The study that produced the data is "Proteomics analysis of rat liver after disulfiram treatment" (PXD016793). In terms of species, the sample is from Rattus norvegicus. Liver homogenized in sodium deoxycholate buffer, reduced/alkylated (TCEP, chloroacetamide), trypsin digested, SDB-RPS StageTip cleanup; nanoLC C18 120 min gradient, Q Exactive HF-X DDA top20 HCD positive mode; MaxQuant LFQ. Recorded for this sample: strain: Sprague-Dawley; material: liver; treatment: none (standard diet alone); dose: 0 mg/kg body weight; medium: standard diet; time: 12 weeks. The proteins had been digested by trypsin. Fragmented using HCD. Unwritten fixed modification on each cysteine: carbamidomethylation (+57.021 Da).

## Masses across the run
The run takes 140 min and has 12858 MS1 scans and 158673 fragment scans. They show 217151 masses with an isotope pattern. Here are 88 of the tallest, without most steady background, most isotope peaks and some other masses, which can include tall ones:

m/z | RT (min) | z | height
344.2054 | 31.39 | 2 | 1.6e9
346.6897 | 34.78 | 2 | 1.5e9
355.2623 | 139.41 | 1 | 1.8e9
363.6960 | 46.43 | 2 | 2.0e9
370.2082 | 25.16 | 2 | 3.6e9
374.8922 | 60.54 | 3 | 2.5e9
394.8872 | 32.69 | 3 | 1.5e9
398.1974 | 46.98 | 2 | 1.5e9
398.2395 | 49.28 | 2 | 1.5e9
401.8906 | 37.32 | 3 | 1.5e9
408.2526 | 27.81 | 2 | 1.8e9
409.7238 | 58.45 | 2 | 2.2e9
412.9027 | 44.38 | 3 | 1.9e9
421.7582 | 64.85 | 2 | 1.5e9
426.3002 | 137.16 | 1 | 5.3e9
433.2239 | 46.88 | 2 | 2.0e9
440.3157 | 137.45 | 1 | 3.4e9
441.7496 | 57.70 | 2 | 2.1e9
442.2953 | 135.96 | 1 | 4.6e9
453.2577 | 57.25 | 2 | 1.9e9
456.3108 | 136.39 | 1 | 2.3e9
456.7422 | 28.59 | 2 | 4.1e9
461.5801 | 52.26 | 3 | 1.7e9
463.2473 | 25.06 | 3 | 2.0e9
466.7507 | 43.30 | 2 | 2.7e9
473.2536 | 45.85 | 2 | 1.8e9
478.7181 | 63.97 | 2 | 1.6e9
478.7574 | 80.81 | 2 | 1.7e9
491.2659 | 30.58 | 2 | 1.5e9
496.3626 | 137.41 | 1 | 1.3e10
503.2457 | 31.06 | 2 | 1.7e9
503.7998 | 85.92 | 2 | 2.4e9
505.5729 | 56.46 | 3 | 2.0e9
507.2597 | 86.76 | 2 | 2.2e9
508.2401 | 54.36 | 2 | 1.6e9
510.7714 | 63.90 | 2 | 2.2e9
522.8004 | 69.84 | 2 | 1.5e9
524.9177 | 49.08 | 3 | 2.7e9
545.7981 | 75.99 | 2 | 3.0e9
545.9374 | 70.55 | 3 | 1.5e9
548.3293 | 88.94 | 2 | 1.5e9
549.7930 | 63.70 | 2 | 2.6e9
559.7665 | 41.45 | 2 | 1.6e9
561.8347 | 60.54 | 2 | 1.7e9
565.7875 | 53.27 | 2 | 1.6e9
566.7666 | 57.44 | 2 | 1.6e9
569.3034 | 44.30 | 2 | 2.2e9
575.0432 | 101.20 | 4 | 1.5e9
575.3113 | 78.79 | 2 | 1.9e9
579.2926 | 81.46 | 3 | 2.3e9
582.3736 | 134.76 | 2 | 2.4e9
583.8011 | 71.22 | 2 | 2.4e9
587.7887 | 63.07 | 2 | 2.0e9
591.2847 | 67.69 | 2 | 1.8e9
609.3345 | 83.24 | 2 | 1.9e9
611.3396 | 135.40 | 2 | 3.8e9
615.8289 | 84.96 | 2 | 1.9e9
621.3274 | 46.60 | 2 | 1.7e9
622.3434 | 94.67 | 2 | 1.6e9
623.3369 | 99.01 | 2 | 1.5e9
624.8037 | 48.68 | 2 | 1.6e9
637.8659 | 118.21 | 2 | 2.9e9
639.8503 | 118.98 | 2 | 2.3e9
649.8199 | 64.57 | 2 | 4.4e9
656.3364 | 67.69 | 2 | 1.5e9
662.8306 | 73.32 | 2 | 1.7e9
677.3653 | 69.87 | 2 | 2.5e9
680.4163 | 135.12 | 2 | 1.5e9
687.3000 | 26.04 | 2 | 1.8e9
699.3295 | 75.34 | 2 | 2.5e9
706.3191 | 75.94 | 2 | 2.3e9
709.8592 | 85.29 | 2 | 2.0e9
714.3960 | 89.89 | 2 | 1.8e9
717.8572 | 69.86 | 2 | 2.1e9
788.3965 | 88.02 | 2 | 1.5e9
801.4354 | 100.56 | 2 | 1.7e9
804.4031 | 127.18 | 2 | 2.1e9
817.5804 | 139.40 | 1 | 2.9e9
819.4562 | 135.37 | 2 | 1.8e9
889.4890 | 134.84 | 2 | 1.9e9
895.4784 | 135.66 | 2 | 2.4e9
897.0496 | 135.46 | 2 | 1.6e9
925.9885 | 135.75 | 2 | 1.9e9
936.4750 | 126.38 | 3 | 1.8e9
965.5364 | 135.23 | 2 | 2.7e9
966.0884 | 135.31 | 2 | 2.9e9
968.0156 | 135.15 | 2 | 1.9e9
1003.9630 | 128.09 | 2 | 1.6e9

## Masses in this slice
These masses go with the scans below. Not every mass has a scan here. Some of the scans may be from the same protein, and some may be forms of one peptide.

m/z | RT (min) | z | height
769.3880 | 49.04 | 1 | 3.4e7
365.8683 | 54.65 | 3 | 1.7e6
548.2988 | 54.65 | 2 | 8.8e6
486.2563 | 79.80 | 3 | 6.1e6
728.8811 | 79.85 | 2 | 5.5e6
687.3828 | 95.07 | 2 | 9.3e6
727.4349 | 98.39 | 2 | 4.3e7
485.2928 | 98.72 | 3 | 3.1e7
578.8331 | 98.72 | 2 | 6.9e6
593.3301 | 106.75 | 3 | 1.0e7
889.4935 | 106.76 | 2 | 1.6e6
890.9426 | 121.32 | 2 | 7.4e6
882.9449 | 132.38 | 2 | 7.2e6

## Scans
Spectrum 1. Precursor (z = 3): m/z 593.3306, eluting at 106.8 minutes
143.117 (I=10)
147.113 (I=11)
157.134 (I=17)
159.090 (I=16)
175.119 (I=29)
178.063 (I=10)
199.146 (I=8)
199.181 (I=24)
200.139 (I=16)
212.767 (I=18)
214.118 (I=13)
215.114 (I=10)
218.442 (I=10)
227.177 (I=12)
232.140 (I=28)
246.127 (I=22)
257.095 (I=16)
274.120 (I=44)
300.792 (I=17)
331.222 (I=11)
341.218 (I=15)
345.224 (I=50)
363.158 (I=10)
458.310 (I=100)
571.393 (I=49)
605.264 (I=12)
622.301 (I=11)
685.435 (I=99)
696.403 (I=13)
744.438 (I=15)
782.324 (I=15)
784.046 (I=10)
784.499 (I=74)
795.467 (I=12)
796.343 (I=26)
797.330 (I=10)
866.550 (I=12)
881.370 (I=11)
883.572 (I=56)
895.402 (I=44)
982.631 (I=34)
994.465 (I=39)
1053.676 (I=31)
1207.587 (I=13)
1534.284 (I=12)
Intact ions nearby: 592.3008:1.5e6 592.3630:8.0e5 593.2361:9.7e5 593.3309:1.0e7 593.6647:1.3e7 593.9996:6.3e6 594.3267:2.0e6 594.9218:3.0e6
Shortlist:
#1 LCQEGHAVVVNILIGR	firm, 99%
What each peak is: 458.310 [y4]; 685.435 [y6]; 784.499 [y7]; 883.572 [y8]; 345.224 [y3]; 571.393 [y5]; 274.120 [b2]; 895.402 [b8]; 994.465 [b9]; 982.631 [y9]; 1053.676 [y10]; 175.119 [y1]; 232.140 [y2]; 796.343 [b7]; 199.181 [int(IL-CO)]; 246.127 [a2]; 341.218 [int(NIL)]; 1207.587 [b11]; 214.118 [int(VN)]; 866.550 [y8-NH3]; 227.177 [int(IL)]; 215.114 [y2-NH3]; 363.158 [b6++]

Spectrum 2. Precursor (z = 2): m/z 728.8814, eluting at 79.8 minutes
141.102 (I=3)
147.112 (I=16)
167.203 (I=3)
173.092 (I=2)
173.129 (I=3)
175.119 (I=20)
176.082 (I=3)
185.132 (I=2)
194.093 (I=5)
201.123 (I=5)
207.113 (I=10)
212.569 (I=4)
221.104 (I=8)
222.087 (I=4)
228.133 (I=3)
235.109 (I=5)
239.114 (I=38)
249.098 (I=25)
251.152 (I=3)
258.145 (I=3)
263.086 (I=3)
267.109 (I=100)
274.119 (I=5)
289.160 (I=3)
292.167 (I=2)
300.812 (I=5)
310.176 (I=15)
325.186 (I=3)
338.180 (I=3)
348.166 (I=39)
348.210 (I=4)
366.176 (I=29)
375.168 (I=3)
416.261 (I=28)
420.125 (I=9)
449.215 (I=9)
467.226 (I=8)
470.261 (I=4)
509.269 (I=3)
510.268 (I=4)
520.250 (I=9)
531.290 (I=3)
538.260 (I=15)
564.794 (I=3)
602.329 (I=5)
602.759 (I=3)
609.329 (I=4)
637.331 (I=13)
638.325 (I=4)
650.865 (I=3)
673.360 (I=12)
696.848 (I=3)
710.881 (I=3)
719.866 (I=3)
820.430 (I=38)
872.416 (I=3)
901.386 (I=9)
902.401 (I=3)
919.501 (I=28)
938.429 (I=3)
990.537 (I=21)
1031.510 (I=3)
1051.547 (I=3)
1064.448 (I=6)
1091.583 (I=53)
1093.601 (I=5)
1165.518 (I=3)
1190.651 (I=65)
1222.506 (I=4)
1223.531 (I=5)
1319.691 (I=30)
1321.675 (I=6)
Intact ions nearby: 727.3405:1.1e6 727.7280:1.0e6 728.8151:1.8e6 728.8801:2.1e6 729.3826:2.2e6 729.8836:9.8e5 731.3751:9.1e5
Shortlist:
#1 HEVTAVFAADAVAR	firm, 99%
What each peak is: 267.109 [b2]; 1190.651 [y12]; 1091.583 [y11]; 348.166 [b3-H2O]; 239.114 [a2]; 820.430 [y8]; 1319.691 [y13]; 366.176 [b3]; 416.261 [y4]; 919.501 [y9]; 249.098 [b2-H2O]; 990.537 [y10]; 175.119 [y1]; 538.260 [b5]; 637.331 [b6]; 673.360 [y7]; 449.215 [b4-H2O]; 520.250 [b5-H2O]; 467.226 [b4]; 201.123 [int(VT)]; 602.329 [y6]; 510.268 [a5]; 531.290 [y5]; 173.129 [int(VT-CO)]; 338.180 [a3]; 173.092 [int(TA)]

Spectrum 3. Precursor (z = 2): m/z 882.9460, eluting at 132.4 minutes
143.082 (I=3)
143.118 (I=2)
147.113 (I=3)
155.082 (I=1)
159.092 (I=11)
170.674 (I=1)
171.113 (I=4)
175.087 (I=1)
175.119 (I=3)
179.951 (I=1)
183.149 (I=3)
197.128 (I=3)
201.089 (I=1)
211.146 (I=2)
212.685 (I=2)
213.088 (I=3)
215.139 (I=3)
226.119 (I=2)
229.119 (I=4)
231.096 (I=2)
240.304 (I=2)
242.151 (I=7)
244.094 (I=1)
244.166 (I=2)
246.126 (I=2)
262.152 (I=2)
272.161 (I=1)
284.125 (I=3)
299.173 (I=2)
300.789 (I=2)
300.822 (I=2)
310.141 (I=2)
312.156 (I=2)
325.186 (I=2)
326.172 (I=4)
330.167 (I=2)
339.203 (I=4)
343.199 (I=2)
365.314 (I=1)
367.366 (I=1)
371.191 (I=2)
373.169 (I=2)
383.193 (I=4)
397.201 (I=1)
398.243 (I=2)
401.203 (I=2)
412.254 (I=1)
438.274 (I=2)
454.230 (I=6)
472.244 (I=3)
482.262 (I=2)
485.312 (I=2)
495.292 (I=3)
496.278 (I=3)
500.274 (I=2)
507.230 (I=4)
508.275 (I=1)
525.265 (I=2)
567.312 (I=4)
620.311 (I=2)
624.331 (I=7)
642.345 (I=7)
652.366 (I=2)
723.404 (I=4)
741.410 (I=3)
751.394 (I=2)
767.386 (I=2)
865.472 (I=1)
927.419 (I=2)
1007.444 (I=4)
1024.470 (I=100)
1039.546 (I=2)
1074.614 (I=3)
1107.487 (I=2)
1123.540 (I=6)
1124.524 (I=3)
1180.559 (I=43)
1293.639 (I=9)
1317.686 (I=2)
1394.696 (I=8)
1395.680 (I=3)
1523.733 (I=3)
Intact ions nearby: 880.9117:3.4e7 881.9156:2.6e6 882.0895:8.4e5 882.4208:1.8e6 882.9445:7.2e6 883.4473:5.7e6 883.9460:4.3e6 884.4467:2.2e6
Shortlist:
#1 AAVETLGVPCFLGGMSR	firm, 99%
What each peak is: 1024.470 [y9]; 1180.559 [y11]; 1293.639 [y12]; 1394.696 [y13]; 242.151 [b3]; 624.331 [b7-H2O]; 642.345 [b7]; 1123.540 [y10]; 454.230 [b5-H2O]; 229.119 [int(VE)]; 567.312 [b6-H2O]; 507.230 [y5]; 171.113 [int(AV)]; 723.404 [b8-H2O]; 1007.444 [y9-NH3]; 143.082 [b2]; 175.119 [y1]; 741.410 [b8]; 472.244 [b5]; 197.128 [int(VP)]; 213.088 [int(ET-H2O)]; 215.139 [int(TL)]; 1523.733 [y14]; 371.191 [b4]; 312.156 [int(VET-H2O)]; 262.152 [y2]; 927.419 [y8]; 330.167 [int(VET)]; 767.386 [y7]; 620.311 [y6]; 231.096 [int(ET)]; 343.199 [a4]; 143.118 [int(AV-CO)]; 401.203 [int(AVET)]; 272.161 [int(TLG)]

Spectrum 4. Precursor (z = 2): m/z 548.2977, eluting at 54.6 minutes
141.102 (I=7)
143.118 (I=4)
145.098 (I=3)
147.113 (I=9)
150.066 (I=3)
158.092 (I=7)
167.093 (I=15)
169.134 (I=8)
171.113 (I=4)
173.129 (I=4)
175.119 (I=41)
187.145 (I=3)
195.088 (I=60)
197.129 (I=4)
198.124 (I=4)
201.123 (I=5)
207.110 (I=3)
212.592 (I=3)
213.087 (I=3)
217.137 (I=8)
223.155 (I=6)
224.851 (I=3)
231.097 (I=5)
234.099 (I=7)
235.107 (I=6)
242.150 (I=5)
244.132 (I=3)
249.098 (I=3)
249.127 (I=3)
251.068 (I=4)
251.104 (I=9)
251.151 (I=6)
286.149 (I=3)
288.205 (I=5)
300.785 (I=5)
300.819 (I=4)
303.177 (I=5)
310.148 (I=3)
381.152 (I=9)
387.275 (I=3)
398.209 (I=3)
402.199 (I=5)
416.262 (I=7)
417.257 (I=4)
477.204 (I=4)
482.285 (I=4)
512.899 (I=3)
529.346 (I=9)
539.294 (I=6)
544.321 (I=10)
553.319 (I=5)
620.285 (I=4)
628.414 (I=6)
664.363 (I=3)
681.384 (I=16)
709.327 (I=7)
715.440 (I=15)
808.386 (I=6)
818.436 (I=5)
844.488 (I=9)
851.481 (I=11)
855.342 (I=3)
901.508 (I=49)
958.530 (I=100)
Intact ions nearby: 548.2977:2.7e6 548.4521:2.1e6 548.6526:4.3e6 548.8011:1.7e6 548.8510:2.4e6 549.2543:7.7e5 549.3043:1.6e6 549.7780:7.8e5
Shortlist:
#1 HGGESVAAVLR	firm, 99%
What each peak is: 958.530 [y10]; 195.088 [b2]; 901.508 [y9]; 175.119 [y1]; 715.440 [y7]; 167.093 [a2]; 381.152 [b4]; 529.346 [y5]; 844.488 [y8]; 158.092 [y1-NH3]; 709.327 [b8]; 234.099 [b3-H2O]; 628.414 [y6]; 539.294 [p-H2O++]; 288.205 [y2]; 242.150 [int(VAA)]; 620.285 [b7-H2O]; 143.118 [int(VA-CO)]; 171.113 [int(VA)]; 387.275 [y3]

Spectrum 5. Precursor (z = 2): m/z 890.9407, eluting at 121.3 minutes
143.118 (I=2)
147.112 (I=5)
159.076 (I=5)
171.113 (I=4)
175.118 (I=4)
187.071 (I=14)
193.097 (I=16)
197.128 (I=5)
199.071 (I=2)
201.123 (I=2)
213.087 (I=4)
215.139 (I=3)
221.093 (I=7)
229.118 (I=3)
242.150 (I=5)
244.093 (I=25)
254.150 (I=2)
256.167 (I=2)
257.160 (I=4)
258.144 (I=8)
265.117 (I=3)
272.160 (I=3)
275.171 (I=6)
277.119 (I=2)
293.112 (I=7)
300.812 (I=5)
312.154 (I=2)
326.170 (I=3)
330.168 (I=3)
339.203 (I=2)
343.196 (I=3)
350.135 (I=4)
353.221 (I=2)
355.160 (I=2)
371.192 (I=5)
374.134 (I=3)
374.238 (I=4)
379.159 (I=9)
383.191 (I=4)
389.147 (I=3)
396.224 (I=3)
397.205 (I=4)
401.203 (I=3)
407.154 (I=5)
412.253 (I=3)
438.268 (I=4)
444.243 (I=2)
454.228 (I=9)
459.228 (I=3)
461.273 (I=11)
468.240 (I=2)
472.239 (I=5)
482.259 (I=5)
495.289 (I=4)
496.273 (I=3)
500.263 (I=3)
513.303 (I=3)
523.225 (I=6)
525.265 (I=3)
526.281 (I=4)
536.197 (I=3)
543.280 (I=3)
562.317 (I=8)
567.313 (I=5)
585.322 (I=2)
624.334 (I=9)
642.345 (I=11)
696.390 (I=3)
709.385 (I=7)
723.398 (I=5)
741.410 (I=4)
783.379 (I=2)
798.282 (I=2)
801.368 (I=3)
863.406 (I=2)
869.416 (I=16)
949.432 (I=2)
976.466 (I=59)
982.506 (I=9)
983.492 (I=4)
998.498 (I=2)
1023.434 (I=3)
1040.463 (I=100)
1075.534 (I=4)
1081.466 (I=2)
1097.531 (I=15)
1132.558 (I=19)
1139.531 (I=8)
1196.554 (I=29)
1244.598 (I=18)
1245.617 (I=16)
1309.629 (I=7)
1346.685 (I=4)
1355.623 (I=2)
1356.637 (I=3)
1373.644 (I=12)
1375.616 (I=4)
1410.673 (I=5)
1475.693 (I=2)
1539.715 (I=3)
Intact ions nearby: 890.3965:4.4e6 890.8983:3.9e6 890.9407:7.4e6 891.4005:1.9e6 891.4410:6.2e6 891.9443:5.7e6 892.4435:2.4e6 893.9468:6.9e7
Relative to scan 3, the neutral mass is about 15.99 Da heavier. Shared peaks include scan 3's b3, b4, b5, b7, b8 and y1. Shifted by that mass: that scan's y5 to 523.225, y7 to 783.379, y9 to 1040.463, y10 to 1139.531, y11 to 1196.554.
Shortlist:
#1 AAVETLGVPCFLGGM(+15.99)SR	firm, 99%
What each peak is: 1040.463 [y9]; 976.466 [y9-CH4SO]; 1196.554 [y11]; 1132.558 [y11-CH4SO]; 642.345 [b7]; 624.334 [b7-H2O]; 454.228 [b5-H2O]; 1139.531 [y10]; 1309.629 [y12]; 523.225 [y5]; 242.150 [b3]; 723.398 [b8-H2O]; 567.313 [b6-H2O]; 472.239 [b5]; 1410.673 [y13]; 371.192 [b4]; 741.410 [b8]; 175.118 [y1]; 1346.685 [y13-CH4SO]; 1075.534 [y10-CH4SO]; 330.168 [int(VET)]; 343.196 [a4]; 272.160 [int(TLG)]; 459.228 [y5-CH4SO]; 1539.715 [y14]; 1023.434 [y9-NH3]; 401.203 [int(AVET)]; 998.498 [b10]; 585.322 [b6]; 254.150 [int(GVP)]; 444.243 [a5]; 783.379 [y7]; 312.154 [int(VET-H2O)]
Likely interfering peptide: DAGYEFDICFTSVQK, charge 2, m/z 890.40; its peaks: 147.112 [y1]; 187.071 [b2]; 244.093 [b3]; 275.171 [y2]; 374.238 [y3]; 407.154 [b4]; 461.273 [y4]; 536.197 [b5]; 562.317 [y5]; 709.385 [y6]; 869.416 [y7]; 982.506 [y8]; 1097.531 [y9]; 1244.598 [y10]; 1373.644 [y11]

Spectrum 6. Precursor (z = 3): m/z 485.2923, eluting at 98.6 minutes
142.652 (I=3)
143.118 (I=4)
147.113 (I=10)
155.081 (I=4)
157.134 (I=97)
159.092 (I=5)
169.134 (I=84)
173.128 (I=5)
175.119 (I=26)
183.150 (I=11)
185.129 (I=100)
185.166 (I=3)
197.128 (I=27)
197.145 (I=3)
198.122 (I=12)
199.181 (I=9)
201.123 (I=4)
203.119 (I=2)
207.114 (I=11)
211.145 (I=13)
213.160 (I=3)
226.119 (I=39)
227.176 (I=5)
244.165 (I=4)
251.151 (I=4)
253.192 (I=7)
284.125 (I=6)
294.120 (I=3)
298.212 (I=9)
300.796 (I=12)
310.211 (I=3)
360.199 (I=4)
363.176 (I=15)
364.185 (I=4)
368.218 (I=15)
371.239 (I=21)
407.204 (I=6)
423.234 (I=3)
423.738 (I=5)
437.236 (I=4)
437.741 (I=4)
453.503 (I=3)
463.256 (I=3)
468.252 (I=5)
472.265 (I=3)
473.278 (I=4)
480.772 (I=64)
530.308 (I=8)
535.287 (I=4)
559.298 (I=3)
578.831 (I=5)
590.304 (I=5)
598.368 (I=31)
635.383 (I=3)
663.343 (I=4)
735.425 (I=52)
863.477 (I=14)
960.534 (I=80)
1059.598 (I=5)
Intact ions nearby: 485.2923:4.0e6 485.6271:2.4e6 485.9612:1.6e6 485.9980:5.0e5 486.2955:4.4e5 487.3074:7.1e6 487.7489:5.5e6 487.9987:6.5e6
Shortlist:
#1 ALLPVPQHLNPVR	firm, 99%
What each peak is: 185.129 [b2]; 157.134 [a2]; 169.134 [int(PV-CO)]; 960.534 [y8]; 480.772 [y8++]; 735.425 [y6]; 226.119 [int(PQ)]; 598.368 [y5]; 197.128 [int(PV)]; 175.119 [y1]; 371.239 [y3]; 368.218 [y6++]; 363.176 [int(PQH)]; 863.477 [y7]; 211.145 [int(LP)]; 198.122 [int(PQ-CO)]; 183.150 [int(LP-CO)]; 199.181 [int(LL-CO)]; 298.212 [b3]; 530.308 [y9++]; 590.304 [int(PQHLN)]; 423.738 [y7-NH3++]; 578.831 [y10++]; 1059.598 [y9]; 468.252 [y4-NH3]; 227.176 [int(LL)]; 251.151 [int(HL)]; 635.383 [y11++]; 310.211 [int(LPV)]; 472.265 [y8-NH3++]; 559.298 [int(PVPQH)]

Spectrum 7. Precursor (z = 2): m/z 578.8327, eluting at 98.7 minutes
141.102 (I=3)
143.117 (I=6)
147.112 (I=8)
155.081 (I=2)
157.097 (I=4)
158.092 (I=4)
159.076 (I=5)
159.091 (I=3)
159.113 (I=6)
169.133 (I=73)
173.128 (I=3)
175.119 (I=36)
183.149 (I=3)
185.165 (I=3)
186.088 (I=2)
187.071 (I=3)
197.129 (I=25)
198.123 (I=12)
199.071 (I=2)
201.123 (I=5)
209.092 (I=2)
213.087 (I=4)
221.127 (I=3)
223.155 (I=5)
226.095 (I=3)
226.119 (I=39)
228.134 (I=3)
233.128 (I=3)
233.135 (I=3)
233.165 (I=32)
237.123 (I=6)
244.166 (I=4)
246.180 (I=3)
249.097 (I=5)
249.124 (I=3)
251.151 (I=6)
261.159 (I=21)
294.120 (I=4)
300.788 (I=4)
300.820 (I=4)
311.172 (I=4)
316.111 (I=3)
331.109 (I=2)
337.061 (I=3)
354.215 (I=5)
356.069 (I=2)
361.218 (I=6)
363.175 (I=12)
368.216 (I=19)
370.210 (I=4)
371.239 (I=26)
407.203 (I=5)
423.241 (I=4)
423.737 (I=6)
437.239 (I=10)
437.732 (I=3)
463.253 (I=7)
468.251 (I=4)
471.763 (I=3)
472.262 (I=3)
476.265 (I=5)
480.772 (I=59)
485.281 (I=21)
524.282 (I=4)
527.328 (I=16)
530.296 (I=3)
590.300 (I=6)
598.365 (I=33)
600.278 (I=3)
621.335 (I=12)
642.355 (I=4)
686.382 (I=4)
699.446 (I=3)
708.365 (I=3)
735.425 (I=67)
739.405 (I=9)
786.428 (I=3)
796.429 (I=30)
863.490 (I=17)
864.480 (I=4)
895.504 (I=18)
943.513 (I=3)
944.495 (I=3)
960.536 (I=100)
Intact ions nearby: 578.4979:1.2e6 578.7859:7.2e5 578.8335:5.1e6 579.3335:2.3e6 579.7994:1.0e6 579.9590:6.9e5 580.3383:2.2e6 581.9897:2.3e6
Against scan 6, this peptide measures about 297.20 Da lighter. The two peak together, so the shorter may have broken off the longer in the ion source. Shared peaks include scan 6's y1, y3, y5, y6, y6++, y7, y8 and y8++.
Shortlist:
#1 PVPQHLNPVR	firm, 99%
What each peak is: 960.536 [y8]; 169.133 [a2]; 735.425 [y6]; 480.772 [y8++]; 226.119 [int(PQ)]; 175.119 [y1]; 598.365 [y5]; 371.239 [y3]; 197.129 [b2]; 485.281 [y4]; 368.216 [y6++]; 863.490 [y7]; 363.175 [int(PQH)]; 198.123 [int(PQ-CO)]; 251.151 [int(HL)]; 423.737 [y7-NH3++]; 590.300 [int(PQHLN)]; 354.215 [y3-NH3]; 223.155 [int(HL-CO)]; 311.172 [int(NPV)]; 468.251 [y4-NH3]; 158.092 [y1-NH3]; 943.513 [y8-NH3]; 786.428 [b7]; 228.134 [int(LN)]; 472.262 [y8-NH3++]

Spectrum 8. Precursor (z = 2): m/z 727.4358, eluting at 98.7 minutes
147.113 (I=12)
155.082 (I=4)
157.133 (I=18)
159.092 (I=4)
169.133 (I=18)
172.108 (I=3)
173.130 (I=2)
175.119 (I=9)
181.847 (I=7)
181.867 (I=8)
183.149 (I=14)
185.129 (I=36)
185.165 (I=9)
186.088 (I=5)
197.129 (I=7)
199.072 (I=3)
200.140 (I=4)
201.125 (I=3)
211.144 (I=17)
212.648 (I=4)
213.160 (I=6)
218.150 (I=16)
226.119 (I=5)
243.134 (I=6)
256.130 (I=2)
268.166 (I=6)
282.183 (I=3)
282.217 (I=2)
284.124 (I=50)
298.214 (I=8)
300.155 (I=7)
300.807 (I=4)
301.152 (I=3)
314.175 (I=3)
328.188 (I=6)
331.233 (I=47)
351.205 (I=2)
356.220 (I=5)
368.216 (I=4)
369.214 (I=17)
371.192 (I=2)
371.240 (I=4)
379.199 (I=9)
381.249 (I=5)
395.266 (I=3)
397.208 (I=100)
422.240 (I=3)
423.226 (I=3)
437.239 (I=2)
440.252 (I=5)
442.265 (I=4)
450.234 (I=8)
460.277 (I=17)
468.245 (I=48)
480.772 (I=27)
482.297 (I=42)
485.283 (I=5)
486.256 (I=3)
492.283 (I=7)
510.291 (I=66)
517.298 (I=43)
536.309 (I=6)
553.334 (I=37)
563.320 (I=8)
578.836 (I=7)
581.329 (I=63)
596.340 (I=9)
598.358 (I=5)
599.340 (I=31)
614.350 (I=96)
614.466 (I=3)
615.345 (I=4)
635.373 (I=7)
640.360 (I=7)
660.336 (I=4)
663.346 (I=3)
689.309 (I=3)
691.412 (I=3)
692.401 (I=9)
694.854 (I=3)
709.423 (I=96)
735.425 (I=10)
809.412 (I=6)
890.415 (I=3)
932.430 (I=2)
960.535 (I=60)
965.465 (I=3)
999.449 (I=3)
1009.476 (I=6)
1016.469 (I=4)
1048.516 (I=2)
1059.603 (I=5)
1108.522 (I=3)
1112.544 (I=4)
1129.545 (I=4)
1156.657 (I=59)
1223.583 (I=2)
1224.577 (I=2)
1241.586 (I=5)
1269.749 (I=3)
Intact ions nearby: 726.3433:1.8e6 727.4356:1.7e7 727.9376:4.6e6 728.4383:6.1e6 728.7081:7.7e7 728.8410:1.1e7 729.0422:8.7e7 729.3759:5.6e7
Same neutral mass as scan 6, in a different charge state and at about the same time. Recurring here: that scan's y3, y6, y6++, y8, y8++, y9, y10++ and y11++.
Shortlist:
#1 ALLPVPQHLNPVR	firm, 99%
What each peak is: 960.535 [y8]; 1156.657 [y10]; 185.129 [b2]; 480.772 [y8++]; 157.133 [a2]; 735.425 [y6]; 175.119 [y1]; 298.214 [b3]; 578.836 [y10++]; 635.373 [y11++]; 1059.603 [y9]; 485.283 [y4]; 371.240 [y3]; 368.216 [y6++]; 395.266 [b4]; 1269.749 [y11]

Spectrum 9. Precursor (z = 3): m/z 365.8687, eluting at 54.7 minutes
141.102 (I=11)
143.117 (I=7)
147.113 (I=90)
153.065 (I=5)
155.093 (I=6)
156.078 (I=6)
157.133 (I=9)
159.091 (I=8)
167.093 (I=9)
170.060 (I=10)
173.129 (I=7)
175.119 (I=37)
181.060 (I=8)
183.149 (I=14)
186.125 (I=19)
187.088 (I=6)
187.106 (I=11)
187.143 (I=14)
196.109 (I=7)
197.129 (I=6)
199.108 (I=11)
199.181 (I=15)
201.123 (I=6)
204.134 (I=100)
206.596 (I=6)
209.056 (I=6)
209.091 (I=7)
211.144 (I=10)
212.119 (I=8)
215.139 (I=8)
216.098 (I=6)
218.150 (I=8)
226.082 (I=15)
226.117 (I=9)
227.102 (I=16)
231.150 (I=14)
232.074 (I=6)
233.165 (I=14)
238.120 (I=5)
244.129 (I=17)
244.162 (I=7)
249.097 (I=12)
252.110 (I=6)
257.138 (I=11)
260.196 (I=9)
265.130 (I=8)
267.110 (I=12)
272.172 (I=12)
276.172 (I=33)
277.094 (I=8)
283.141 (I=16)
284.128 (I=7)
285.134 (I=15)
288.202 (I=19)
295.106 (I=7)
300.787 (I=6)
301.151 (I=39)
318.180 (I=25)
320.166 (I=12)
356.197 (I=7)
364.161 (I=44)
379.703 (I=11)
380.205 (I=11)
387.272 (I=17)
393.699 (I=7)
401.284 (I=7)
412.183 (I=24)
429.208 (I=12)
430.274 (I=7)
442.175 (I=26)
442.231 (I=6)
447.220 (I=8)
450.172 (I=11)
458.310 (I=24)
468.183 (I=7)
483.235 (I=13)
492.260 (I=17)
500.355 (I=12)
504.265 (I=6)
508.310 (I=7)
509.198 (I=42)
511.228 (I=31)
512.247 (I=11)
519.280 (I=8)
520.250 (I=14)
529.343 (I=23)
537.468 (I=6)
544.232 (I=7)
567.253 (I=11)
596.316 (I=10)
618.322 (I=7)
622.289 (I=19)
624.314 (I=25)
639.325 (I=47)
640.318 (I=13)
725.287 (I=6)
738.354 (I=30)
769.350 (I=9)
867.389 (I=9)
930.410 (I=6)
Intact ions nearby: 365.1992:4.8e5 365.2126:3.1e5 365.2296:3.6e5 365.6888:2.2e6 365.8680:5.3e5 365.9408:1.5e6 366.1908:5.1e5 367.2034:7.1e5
The same neutral mass as scan 4, at another charge and at about the same time. Shared peaks include scan 4's y1, y2, y3 and y5.
Shortlist:
#1 HGGESVAAVLR	good, 90%
What each peak is: 175.119 [y1]; 458.310 [y4]; 529.343 [y5]; 288.202 [y2]; 387.272 [y3]; 450.172 [b5-H2O]; 567.253 [b6]; 167.093 [a2]; 468.183 [b5]; 284.128 [b6++]; 252.110 [b3]

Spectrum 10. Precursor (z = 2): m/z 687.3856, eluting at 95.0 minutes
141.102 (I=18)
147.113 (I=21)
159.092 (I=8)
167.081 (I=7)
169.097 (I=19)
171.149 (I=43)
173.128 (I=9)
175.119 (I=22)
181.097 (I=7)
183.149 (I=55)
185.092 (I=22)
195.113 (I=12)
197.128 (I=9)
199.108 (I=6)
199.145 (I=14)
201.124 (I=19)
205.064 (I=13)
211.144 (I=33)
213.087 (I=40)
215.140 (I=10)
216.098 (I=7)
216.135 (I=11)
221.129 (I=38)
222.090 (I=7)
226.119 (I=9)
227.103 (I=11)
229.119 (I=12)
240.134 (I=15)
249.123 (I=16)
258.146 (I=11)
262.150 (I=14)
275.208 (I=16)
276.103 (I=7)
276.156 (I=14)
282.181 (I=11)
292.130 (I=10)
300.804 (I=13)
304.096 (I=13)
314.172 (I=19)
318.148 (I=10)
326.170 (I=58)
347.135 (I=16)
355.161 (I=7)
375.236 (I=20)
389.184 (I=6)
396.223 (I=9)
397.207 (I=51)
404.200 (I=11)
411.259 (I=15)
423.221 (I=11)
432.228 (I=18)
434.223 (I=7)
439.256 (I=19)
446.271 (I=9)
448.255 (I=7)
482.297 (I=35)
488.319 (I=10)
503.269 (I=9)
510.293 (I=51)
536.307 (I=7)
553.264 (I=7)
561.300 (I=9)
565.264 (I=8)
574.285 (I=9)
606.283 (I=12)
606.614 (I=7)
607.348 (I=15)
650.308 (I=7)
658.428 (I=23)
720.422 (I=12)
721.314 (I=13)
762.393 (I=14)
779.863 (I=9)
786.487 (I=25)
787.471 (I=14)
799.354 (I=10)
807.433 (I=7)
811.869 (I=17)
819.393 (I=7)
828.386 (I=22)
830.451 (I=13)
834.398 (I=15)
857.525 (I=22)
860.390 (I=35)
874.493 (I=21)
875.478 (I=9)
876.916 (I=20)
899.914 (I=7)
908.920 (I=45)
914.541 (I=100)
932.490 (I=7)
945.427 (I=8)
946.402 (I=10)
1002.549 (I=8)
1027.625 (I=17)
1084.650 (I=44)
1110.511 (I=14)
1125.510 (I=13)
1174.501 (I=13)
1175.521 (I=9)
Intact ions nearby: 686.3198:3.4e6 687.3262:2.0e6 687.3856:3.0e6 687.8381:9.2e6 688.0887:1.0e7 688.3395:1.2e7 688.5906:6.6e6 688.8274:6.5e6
Shortlist:
#1 AAM(+15.99)GLGAQGLILSR	firm, 99%
What each peak is: 914.541 [y9]; 1084.650 [y11]; 786.487 [y7]; 658.428 [y6]; 857.525 [y8]; 175.119 [y1]; 375.236 [y3]; 1027.625 [y10]; 347.135 [b4]; 607.348 [y12-H2O++]; 262.150 [y2]; 488.319 [y4]; 226.119 [b3-CH4SO]; 396.223 [b5-CH4SO]
Likely interfering peptide: VVDLM(+15.99)AYMASKE, charge 2, m/z 686.83; its peaks: 199.145 [b2]; 276.156 [y2]; 314.172 [b3]; 434.223 [y4]; 565.264 [y5]; 946.402 [y8]

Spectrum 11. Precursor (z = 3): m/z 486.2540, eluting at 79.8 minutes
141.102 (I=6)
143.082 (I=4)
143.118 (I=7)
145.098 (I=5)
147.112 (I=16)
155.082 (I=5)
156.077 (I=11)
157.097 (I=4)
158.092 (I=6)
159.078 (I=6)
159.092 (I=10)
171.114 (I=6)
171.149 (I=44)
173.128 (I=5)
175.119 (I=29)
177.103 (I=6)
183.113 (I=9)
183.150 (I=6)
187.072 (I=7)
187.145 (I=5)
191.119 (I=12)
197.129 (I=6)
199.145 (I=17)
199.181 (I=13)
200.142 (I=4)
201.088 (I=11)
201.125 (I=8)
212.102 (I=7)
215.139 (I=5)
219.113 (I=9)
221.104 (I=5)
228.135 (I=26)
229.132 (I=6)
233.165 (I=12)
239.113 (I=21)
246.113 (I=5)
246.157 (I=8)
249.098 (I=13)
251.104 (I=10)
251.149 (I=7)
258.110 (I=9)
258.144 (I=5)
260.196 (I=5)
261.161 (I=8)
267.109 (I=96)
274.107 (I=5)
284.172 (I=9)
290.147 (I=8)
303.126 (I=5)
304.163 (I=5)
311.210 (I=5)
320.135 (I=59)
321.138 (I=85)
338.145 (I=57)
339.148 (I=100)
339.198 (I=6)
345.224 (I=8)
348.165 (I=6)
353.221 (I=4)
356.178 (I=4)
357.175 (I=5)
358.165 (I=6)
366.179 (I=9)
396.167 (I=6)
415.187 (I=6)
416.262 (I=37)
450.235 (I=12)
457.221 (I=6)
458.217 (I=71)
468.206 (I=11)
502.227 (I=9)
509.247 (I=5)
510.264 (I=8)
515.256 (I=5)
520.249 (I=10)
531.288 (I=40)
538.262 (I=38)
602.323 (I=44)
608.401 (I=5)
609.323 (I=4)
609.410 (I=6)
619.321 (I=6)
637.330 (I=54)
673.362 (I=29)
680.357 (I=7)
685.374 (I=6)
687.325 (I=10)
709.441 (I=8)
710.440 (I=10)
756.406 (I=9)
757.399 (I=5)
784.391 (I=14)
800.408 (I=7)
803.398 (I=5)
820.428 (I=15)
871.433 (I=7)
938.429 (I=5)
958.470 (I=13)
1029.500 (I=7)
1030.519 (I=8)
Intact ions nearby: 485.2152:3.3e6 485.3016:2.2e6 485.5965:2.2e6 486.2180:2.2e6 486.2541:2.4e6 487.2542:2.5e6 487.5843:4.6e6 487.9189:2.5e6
The same neutral mass as scan 2, in a different charge state and at about the same time. Recurring here: that scan's b5, b6, y1, y4, y5, y6, y7 and y8.
Shortlist:
#1 HEVTAVFAADAVAR	good, 90%
What each peak is: 267.109 [b2]; 637.330 [b6]; 602.323 [y6]; 531.288 [y5]; 538.262 [b5]; 416.262 [y4]; 175.119 [y1]; 673.362 [y7]; 239.113 [a2]; 820.428 [y8]; 784.391 [b7]; 249.098 [b2-H2O]; 520.249 [b5-H2O]; 366.179 [b3]; 258.110 [int(AAD)]; 756.406 [a7]; 345.224 [y3]; 510.264 [a5]; 246.157 [y2]; 619.321 [b6-H2O]; 229.132 [y2-NH3]; 158.092 [y1-NH3]; 348.165 [b3-H2O]; 357.175 [int(ADAV)]; 803.398 [y8-NH3]

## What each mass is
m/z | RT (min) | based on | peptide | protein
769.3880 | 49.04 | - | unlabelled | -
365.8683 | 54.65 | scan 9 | HGGESVAAVLR | Ilvbl
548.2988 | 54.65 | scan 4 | HGGESVAAVLR | Ilvbl
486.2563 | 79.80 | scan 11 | HEVTAVFAADAVAR | Ilvbl
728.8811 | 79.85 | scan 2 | HEVTAVFAADAVAR | Ilvbl
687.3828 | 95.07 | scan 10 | AAM(+15.99)GLGAQGLILSR | Ilvbl
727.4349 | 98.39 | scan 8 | ALLPVPQHLNPVR | Ilvbl
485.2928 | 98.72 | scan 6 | ALLPVPQHLNPVR | Ilvbl
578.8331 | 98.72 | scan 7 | PVPQHLNPVR | Ilvbl
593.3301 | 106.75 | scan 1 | LCQEGHAVVVNILIGR | Ilvbl
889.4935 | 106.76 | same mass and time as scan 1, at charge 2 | LCQEGHAVVVNILIGR | Ilvbl
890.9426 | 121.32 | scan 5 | AAVETLGVPCFLGGM(+15.99)SR | Ilvbl
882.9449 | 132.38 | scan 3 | AAVETLGVPCFLGGMSR | Ilvbl

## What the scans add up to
- Scans 1, 2, 3, 4, 5, 6, 7, 8, 9, 10 and 11: 7 peptides of 2-hydroxyacyl-CoA lyase 2 (Ilvbl, A6K931). These scans cover residues 93-103, 137-150, 346-362, 477-489, 618-631 and 647-662 of its 672 residues.